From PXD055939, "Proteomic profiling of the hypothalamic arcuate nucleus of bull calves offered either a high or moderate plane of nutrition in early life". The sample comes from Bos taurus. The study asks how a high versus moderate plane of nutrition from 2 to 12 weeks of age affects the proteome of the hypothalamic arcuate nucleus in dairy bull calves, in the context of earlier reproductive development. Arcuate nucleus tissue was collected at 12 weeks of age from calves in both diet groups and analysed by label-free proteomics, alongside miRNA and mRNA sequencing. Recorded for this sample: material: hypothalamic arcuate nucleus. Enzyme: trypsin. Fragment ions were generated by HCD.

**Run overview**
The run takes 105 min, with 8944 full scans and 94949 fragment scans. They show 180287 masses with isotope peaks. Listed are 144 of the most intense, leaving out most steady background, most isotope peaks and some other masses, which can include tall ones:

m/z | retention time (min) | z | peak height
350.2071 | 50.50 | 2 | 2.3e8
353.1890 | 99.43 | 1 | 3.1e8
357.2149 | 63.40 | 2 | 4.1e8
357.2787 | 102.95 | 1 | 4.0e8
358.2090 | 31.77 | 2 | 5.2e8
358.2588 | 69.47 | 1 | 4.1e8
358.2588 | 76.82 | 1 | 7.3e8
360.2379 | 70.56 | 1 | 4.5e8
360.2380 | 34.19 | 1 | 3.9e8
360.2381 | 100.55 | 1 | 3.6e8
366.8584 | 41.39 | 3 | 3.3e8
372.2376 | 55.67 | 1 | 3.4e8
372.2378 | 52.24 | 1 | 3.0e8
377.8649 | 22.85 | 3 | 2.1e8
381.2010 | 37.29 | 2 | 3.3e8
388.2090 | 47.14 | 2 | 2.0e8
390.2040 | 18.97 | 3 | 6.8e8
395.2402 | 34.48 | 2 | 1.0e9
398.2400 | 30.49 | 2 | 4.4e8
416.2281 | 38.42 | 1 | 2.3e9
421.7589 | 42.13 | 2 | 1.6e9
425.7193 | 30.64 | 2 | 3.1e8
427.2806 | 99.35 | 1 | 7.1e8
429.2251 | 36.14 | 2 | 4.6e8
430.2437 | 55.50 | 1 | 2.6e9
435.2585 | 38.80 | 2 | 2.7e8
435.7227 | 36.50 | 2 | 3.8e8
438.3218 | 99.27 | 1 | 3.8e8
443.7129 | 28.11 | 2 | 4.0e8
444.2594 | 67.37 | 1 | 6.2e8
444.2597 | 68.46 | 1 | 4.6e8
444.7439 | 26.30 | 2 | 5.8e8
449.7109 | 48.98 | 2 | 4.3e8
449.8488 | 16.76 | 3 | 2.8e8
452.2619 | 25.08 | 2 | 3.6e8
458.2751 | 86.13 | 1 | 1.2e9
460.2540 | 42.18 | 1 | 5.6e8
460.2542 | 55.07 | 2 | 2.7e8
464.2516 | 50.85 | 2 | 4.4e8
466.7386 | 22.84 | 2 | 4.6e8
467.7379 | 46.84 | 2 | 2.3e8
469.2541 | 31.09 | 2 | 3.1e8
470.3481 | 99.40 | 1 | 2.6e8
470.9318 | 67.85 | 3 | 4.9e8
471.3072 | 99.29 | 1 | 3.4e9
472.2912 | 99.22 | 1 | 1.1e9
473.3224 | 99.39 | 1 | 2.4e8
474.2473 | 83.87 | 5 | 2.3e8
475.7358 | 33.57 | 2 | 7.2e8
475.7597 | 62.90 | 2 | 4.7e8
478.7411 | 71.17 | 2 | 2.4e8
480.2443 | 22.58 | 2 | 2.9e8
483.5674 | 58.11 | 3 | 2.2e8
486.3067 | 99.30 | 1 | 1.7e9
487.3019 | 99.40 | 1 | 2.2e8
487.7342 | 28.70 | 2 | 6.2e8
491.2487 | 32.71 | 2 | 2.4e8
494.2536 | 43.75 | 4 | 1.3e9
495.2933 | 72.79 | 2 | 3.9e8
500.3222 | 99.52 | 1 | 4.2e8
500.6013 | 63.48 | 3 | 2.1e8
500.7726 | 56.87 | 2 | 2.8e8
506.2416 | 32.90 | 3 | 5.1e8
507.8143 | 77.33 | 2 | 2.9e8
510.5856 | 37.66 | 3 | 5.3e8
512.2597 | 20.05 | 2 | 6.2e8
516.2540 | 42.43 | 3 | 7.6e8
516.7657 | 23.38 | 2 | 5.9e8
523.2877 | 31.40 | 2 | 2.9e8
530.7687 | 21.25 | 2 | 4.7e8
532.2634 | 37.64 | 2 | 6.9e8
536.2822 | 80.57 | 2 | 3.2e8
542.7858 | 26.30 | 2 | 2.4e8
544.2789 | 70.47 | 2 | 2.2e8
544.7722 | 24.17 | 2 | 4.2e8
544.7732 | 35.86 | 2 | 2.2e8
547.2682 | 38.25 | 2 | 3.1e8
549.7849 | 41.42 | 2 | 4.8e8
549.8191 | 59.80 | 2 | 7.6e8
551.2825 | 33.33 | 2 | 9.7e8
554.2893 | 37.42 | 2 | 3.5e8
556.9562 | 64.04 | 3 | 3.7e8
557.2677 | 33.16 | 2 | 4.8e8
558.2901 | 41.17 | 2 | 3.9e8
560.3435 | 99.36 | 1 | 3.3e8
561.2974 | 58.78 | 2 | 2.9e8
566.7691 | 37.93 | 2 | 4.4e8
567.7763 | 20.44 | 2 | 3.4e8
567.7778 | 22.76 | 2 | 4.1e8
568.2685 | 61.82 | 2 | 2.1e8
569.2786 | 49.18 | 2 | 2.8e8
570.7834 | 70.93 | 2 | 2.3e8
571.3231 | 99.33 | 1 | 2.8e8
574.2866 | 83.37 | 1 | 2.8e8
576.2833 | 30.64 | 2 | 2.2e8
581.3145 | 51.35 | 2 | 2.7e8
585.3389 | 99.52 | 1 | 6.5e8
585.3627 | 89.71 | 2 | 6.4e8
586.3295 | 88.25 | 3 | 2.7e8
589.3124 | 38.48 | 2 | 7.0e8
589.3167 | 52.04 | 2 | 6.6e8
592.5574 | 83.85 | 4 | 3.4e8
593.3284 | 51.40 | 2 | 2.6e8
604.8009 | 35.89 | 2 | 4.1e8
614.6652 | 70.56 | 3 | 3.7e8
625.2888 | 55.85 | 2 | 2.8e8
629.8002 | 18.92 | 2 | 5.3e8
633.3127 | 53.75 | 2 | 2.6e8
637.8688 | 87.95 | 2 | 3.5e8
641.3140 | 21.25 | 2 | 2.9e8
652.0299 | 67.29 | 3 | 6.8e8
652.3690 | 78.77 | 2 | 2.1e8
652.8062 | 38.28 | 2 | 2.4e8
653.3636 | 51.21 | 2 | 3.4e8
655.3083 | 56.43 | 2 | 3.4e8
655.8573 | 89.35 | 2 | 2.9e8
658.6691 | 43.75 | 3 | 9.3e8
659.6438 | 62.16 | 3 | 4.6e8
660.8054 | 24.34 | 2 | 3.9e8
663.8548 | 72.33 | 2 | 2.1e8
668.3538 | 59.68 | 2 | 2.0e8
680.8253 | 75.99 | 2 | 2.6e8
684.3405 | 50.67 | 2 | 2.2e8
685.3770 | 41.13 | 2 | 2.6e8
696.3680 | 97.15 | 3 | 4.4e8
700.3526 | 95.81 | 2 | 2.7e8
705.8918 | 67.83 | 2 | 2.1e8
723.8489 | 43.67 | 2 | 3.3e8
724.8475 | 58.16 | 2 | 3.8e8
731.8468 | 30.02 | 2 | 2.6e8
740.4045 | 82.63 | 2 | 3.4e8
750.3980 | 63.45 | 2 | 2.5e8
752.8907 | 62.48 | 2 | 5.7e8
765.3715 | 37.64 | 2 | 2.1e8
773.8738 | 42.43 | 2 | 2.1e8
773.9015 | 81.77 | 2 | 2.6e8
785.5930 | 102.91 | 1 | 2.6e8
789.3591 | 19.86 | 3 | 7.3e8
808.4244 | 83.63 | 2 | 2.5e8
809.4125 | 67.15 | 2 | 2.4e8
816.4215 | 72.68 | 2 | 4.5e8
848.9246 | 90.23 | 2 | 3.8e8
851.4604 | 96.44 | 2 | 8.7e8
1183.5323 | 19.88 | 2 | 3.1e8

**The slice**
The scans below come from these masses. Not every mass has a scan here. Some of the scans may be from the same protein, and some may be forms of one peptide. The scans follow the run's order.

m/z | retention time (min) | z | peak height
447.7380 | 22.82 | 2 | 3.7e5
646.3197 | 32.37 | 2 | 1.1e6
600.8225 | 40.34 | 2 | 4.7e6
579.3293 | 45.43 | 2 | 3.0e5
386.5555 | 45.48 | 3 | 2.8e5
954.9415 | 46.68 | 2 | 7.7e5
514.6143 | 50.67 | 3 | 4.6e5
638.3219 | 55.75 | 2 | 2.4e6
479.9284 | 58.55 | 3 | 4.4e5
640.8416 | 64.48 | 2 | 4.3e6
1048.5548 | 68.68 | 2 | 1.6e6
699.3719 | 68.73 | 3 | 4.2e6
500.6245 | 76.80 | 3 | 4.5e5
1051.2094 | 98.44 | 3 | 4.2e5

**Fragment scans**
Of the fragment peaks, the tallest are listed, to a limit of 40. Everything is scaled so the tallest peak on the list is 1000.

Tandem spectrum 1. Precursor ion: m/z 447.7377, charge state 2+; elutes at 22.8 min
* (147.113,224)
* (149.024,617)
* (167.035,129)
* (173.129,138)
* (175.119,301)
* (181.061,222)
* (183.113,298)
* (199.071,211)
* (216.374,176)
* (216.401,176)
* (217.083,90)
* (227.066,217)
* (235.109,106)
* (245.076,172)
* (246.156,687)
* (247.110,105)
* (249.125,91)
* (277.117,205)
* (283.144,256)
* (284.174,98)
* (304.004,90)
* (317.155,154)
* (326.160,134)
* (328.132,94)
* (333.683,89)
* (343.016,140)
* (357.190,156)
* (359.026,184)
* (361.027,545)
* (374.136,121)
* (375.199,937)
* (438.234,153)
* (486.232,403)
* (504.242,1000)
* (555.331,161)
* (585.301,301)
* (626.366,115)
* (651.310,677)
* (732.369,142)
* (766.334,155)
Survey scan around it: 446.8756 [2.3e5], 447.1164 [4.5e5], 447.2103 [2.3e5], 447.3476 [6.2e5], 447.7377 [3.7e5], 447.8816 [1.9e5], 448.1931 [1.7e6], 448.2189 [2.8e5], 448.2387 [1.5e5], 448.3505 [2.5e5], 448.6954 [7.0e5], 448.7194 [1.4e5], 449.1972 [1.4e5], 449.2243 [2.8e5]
Matched peaks: 147.113: y1 +K | 284.174: y2 +H | 555.331: y5 +ATV | 333.683: y6-H2O 2+ | 183.113: a2
First choice: (-17.03)-QVEATVHK (probable, 90%)
Protein: Plectin (PLEC, E1BF59)

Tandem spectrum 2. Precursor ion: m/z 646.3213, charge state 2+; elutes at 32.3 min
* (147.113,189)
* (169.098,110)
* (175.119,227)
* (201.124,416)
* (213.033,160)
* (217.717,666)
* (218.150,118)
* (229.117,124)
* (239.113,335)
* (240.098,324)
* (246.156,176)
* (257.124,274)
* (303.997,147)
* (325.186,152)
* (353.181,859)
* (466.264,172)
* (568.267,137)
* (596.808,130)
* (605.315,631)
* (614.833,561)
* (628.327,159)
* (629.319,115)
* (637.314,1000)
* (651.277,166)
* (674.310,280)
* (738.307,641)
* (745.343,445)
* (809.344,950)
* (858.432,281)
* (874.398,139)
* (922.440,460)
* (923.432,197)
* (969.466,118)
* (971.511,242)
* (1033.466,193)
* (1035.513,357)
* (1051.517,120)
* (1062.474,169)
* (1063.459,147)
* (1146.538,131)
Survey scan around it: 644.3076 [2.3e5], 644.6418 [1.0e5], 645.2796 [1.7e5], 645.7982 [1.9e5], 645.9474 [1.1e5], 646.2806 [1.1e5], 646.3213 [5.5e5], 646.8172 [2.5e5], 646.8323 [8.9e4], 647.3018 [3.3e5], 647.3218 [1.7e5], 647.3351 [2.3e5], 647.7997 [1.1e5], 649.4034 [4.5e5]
Matched peaks: 175.119: y1 +R | 246.156: y2 +A | 651.277: y5 +M(+15.99)EE | 738.307: y6 +S | 809.344: y7 +A | 1035.513: y9 +LL | 257.124: b2 +QQ | 674.310: y6-CH4SO | 745.343: y7-CH4SO | 858.432: y8-CH4SO | 971.511: y9-CH4SO | 1146.538: y10-NH3 | 239.113: b2-H2O | 240.098: b2-NH3 | 353.181: b3-NH3 | 466.264: b4-NH3 | 637.314: precursor-H2O 2+
First choice: QQLLASM(+15.99)EEAR (secure, 99%)
Protein: Plectin (PLEC, E1BF59)

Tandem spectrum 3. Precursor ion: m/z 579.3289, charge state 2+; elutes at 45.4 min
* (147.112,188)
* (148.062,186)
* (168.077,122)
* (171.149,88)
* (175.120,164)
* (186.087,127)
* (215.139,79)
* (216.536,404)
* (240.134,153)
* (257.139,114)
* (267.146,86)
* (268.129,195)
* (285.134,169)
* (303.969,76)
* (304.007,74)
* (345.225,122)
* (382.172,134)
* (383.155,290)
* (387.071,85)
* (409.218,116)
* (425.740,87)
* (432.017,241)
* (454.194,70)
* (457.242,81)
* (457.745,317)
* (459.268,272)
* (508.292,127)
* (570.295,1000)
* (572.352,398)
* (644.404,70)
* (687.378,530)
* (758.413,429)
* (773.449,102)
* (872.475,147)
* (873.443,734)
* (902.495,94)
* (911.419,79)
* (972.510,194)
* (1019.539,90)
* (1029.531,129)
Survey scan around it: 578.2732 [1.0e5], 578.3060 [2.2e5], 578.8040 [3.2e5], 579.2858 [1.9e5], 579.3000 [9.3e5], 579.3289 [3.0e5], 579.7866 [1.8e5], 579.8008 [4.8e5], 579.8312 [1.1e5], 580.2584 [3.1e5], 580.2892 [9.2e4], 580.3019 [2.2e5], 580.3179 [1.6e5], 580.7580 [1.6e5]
Matched peaks: 147.112: y1 +K | 644.404: y5 | 773.449: y6 +E | 902.495: y7 +E | 508.292: y8 2+ +L
First choice: AALEEVERLK (probable, 90%)
Protein: Plectin (PLEC, E1BF59)
Likely co-fragmented peptide: QGVDADINGLR, 2+, precursor 579.30. Ions: 175.120: y1 | 186.087: b2 | 345.225: y3 | 459.268: y4 | 572.352: y5 | 687.378: y6 | 758.413: y7 | 873.443: y8 | 972.510: y9 | 1029.531: y10

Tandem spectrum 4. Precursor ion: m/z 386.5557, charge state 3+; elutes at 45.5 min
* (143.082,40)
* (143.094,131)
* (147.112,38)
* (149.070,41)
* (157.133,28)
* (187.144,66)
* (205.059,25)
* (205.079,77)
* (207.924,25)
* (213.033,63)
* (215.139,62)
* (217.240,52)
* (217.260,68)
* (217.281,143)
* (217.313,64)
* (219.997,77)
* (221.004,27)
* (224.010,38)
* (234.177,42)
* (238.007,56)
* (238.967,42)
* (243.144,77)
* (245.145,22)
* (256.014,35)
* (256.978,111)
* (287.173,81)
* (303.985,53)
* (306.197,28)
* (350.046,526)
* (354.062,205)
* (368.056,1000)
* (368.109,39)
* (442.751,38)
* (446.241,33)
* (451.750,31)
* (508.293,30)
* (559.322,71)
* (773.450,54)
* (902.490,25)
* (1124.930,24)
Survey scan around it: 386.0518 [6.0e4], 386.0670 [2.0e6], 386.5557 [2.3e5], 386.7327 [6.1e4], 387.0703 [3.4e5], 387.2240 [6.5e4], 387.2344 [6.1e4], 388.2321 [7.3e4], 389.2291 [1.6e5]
The same neutral mass as scan 3, at another charge and at about the same time. Shared peaks include that scan's y1, y6, y7 and y8 2+.
Matched peaks: 147.112: y1 +K | 773.450: y6 | 902.490: y7 +E | 451.750: y7 2+ | 508.293: y8 2+ +L | 143.082: b2 +AA
First choice: AALEEVERLK (probable, 90%)
Protein: Plectin (PLEC, E1BF59)

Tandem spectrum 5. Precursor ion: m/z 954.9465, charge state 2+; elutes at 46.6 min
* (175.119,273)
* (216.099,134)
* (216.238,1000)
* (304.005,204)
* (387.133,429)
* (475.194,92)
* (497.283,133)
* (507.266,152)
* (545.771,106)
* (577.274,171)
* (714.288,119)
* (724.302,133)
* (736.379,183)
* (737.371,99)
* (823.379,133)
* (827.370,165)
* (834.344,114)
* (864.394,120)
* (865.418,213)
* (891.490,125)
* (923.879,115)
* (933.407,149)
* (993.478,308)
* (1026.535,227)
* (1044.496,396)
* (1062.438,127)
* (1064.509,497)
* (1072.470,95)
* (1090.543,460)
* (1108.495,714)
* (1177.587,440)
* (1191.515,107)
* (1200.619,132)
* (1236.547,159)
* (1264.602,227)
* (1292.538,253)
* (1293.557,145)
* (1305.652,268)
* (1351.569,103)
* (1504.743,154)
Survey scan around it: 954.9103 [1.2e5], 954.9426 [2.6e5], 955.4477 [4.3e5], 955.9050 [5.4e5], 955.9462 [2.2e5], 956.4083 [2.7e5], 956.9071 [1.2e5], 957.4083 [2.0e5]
Matched peaks: 175.119: y1 +R | 507.266: y4 +GFQ | 736.379: y6 +TQ | 865.418: y7 +E | 993.478: y8 +Q | 1064.509: y9 +A | 1177.587: y10 +L | 1305.652: y11 +Q | 1504.743: y13 +AQ | 1044.496: b9 | 387.133: b3-H2O | 714.288: b6-H2O | 827.370: b7-H2O | 475.194: internal QM(+15.99)AQ
First choice: EQM(+15.99)AQQLAQETQGFQR (secure, 99%)
Protein: Plectin (PLEC, E1BF59)

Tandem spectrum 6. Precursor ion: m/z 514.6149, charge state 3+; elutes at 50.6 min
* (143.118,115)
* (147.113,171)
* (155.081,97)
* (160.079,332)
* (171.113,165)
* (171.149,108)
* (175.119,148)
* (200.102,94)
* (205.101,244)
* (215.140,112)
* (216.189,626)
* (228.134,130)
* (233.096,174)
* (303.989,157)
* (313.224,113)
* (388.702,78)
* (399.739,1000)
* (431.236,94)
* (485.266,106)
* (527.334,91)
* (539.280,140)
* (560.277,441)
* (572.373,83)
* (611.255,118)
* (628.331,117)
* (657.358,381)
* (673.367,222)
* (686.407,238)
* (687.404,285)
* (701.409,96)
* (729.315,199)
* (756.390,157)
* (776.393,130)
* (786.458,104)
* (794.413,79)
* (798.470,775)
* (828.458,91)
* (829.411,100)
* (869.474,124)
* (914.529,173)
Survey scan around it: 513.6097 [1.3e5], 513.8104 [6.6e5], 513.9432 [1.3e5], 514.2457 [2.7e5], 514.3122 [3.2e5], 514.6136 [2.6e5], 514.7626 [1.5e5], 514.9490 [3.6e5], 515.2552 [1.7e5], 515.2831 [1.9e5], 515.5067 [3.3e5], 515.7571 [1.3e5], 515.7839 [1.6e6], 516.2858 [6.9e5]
Matched peaks: 175.119: y1 +R | 431.236: y3 +QQ | 560.277: y4 +E | 673.367: y5 +L | 628.331: b5 | 756.390: b6 +Q | 869.474: b7 +L
First choice: KQEELQLLEQQR (secure, 99%)
Protein: Plectin (PLEC, E1BF59)

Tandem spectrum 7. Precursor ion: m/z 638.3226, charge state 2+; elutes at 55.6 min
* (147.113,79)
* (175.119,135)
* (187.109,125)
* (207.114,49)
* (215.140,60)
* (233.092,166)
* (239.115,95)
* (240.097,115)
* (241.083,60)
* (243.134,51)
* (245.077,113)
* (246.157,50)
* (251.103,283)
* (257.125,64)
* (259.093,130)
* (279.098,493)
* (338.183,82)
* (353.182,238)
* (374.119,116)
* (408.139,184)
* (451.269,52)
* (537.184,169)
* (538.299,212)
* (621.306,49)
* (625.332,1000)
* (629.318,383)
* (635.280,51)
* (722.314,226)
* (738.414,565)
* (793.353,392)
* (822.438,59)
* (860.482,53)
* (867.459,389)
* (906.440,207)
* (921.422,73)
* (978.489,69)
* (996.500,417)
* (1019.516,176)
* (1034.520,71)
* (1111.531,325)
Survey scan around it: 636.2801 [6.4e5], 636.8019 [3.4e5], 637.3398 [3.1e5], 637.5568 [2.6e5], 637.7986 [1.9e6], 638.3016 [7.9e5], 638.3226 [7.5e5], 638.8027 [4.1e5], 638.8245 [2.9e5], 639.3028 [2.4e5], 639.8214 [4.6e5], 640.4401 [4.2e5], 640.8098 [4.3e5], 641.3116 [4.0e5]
Compared with scan 2, the neutral mass is about 16.00 Da lighter. Recurring here: scan 2's b2, y1 and y2. Shifted by that mass: scan 2's y5 to 635.280, y6 to 722.314, y7 to 793.353, y9 to 1019.516.
Matched peaks: 175.119: y1 +R | 246.157: y2 +A | 635.280: y5 +MEE | 722.314: y6 +S | 793.353: y7 +A | 906.440: y8 +L | 1019.516: y9 +L | 257.125: b2 +QQ | 239.115: b2-H2O | 240.097: b2-NH3 | 353.182: b3-NH3 | 629.318: precursor-H2O 2+
First choice: QQLLASMEEAR (secure, 99%)
Protein: Plectin (PLEC, E1BF59)
Likely co-fragmented peptide: YDEEISSLYR, 2+, precursor 637.80. Ions: 279.098: b2 | 338.183: y2 | 408.139: b3 | 451.269: y3 | 537.184: b4 | 538.299: y4 | 625.332: y5 | 738.414: y6 | 867.459: y7 | 996.500: y8 | 1111.531: y9

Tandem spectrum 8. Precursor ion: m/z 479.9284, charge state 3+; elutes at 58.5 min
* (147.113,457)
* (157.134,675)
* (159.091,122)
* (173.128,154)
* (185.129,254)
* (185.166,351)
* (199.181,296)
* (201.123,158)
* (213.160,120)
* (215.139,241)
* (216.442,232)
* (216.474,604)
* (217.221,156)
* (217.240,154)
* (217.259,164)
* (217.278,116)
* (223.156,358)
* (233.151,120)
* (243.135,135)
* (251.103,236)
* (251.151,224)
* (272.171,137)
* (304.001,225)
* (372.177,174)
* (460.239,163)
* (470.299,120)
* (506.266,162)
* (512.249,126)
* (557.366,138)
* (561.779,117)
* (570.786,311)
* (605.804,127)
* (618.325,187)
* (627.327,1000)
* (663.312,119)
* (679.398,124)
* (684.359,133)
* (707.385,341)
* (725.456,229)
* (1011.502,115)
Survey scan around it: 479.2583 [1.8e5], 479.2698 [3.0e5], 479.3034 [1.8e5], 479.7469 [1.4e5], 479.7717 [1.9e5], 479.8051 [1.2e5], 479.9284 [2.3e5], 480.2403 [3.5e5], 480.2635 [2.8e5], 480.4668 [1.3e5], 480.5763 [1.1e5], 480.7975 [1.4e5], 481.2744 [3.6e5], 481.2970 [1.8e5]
Matched peaks: 147.113: y1 +K | 506.266: y8 2+ | 570.786: y9 2+ +E | 627.327: y10 2+ +L | 185.129: b2 +AL | 561.779: y9-H2O 2+ | 618.325: y10-H2O 2+ | 157.134: a2 | 372.177: internal LEE
First choice: ALLEEIERHAEK (probable, 90%)
Protein: Plectin (PLEC, E1BF59)

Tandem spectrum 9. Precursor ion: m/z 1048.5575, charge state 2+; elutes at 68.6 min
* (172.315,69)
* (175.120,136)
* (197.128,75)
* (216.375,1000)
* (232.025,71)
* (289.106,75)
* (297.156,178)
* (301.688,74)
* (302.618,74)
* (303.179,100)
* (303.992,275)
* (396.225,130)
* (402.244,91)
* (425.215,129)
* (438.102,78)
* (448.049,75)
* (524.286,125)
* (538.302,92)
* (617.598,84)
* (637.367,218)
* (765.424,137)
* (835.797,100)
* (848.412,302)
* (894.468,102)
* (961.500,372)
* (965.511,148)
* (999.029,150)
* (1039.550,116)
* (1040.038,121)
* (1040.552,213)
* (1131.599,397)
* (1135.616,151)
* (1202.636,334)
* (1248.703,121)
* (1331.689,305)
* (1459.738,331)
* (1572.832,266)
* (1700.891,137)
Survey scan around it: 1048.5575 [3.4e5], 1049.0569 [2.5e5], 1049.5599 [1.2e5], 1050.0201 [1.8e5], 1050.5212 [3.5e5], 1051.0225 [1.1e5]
Matched peaks: 175.120: y1 +R | 303.179: y2 +Q | 402.244: y3 +V | 848.412: y7 | 961.500: y8 +L | 1131.599: y10 +GI | 1202.636: y11 +A | 1331.689: y12 +E | 1459.738: y13 +Q | 1572.832: y14 +L | 1700.891: y15 +Q | 999.029: y18 2+ +PAQ | 197.128: b2 +VP | 396.225: b4 +AQ | 524.286: b5 +Q | 637.367: b6 +L | 765.424: b7 +Q | 894.468: b8 +E | 965.511: b9 +A | 1135.616: b11 +GI | 1248.703: b12 +L | 1039.550: precursor-H2O 2+ | 1040.038: precursor-NH3 2+ | 297.156: internal PAQ | 425.215: internal PAQQ | 538.302: internal PAQQL
First choice: VPAQQLQEAGILSTEEVQR (secure, 99%)
Protein: Plectin (PLEC, E1BF59)

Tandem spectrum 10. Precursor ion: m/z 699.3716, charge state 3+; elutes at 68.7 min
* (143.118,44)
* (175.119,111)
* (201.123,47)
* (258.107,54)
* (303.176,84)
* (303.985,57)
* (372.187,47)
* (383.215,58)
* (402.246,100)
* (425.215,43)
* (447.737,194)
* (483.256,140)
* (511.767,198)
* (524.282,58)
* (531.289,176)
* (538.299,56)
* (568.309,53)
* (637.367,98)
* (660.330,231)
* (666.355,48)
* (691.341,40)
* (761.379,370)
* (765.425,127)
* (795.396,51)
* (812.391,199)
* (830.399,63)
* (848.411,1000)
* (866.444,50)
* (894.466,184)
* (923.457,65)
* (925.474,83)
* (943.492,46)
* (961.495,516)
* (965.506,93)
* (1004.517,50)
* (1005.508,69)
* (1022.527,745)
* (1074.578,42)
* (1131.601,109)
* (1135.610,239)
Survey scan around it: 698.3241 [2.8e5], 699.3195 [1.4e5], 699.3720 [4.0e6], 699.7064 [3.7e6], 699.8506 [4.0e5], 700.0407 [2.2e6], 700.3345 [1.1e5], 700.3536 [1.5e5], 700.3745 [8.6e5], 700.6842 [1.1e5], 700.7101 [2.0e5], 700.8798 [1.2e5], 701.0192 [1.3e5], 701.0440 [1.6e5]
The same neutral mass as scan 9, at another charge and at about the same time. Recurring here: scan 9's b9, b11, y1, y2, y3, y7, y8 and y10.
Matched peaks: 175.119: y1 +R | 303.176: y2 +Q | 402.246: y3 +V | 531.289: y4 +E | 660.330: y5 +E | 761.379: y6 +T | 848.411: y7 +S | 961.495: y8 +L | 1074.578: y9 +I | 1131.601: y10 +G | 524.282: b5 | 637.367: b6 +L | 765.425: b7 +Q | 894.466: b8 +E | 965.506: b9 +A | 1022.527: b10 +G | 1135.610: b11 +I | 372.187: y6-H2O 2+ | 830.399: y7-H2O | 943.492: y8-H2O | 1004.517: b10-H2O | 1005.508: b10-NH3 | 201.123: internal LS | 258.107: internal QE | 425.215: internal PAQQ | 538.299: internal PAQQL | 666.355: internal PAQQLQ
First choice: VPAQQLQEAGILSTEEVQR (probable, 90%) or PVAQQLQEAGILSTEEVQR (outside chance, 10%)
Protein: Plectin (PLEC, E1BF59)

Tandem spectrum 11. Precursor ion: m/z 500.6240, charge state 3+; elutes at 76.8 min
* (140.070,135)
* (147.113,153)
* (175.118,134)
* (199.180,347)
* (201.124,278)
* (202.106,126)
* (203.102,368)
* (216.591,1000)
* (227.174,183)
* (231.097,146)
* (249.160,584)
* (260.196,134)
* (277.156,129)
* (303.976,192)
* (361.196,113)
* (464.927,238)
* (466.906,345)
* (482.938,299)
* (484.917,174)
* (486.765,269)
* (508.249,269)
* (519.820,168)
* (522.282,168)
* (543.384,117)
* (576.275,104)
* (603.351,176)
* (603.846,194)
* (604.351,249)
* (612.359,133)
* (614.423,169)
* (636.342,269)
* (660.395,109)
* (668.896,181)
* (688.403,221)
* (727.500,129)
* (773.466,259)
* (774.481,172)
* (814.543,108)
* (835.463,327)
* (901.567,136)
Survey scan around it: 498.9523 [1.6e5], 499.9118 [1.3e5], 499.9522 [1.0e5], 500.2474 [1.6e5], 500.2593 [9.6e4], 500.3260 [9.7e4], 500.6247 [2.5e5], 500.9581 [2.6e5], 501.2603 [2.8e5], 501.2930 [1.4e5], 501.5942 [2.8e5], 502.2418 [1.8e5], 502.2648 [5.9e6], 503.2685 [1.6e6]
Matched peaks: 147.113: y1 +K | 260.196: y2 +L | 543.384: y5 +GLL | 614.423: y6 +A | 727.500: y7 +I | 814.543: y8 +S | 901.567: y9 +S | 519.820: y10 2+ +H | 612.359: y12 2+ +QG | 668.896: y13 2+ +L | 277.156: b2 +YL | 603.351: y12-H2O 2+ | 603.846: y12-NH3 2+ | 660.395: y13-NH3 2+ | 249.160: a2 | 604.351: y12-NH3 2+ isotope
First choice: YLQGHSSIAGLLLK (secure, 99%)
Protein: Plectin (PLEC, E1BF59)

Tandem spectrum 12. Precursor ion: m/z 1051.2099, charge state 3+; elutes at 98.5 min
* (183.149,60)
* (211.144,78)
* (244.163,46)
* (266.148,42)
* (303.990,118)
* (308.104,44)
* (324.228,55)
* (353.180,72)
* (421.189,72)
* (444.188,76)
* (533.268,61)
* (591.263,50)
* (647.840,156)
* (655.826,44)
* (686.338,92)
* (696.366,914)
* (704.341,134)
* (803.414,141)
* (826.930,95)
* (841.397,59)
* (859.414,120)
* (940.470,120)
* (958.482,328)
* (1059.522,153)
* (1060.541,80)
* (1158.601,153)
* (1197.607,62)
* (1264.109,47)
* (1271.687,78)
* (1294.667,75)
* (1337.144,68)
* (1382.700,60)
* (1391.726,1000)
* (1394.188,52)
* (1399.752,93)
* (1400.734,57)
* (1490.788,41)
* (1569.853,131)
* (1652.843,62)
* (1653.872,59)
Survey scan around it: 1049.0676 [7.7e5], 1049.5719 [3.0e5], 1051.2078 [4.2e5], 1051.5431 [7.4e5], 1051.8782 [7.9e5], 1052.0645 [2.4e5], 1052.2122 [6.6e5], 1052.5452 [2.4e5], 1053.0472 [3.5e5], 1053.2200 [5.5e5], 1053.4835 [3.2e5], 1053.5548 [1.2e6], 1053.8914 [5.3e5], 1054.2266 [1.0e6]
Matched peaks: 1294.667: y12 | 647.840: y12 2+ | 1391.726: y13 +P | 696.366: y13 2+ | 1490.788: y14 +V | 859.414: b10 | 958.482: b11 +V | 841.397: b10-H2O | 940.470: b11-H2O | 308.104: internal C(+57.02)F | 421.189: internal C(+57.02)FL | 444.188: internal PSVC(+57.02) | 591.263: internal PSVC(+57.02)F | 704.341: internal PSVC(+57.02)FL
First choice: VLSGSGSEAAVPSVC(+57.02)FLVPPPNQEALEAVAR (uncertain, 60%) or another sequence or form (uncertain, 40%)
Protein: Plectin (PLEC, E1BF59), if the peptide is right
Likely co-fragmented peptide: FTANVGIQIVGDDLTVTNPK, 2+, precursor 1051.56. Ions: 244.163: y2 | 533.268: b5 | 1059.522: y10 | 1158.601: y11 | 1271.687: y12 | 1569.853: y15

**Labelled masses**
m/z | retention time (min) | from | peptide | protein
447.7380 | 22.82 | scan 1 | (-17.03)-QVEATVHK | PLEC
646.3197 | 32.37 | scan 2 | QQLLASM(+15.99)EEAR | PLEC
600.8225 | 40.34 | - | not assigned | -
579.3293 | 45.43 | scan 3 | AALEEVERLK | PLEC
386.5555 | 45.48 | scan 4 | AALEEVERLK | PLEC
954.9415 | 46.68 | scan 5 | EQM(+15.99)AQQLAQETQGFQR | PLEC
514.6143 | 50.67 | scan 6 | KQEELQLLEQQR | PLEC
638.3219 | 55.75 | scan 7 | QQLLASMEEAR | PLEC
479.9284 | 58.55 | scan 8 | ALLEEIERHAEK | PLEC
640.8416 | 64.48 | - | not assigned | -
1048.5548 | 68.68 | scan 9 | VPAQQLQEAGILSTEEVQR | PLEC
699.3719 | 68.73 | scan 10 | VPAQQLQEAGILSTEEVQR | PLEC
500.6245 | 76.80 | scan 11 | YLQGHSSIAGLLLK | PLEC
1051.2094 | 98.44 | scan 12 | VLSGSGSEAAVPSVC(+57.02)FLVPPPNQEALEAVAR (uncertain) | PLEC, if the peptide is right

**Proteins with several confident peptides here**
- Scans 1, 2, 3, 4, 5, 6, 7, 8, 9, 10 and 11: 8 peptides of Plectin (PLEC, E1BF59). These scans cover residues 943-950, 1379-1390, 2132-2141, 2477-2492, 2672-2682, 2695-2706, 2777-2795 and 2815-2828 of its 4671 residues. Scan 12 may belong here too.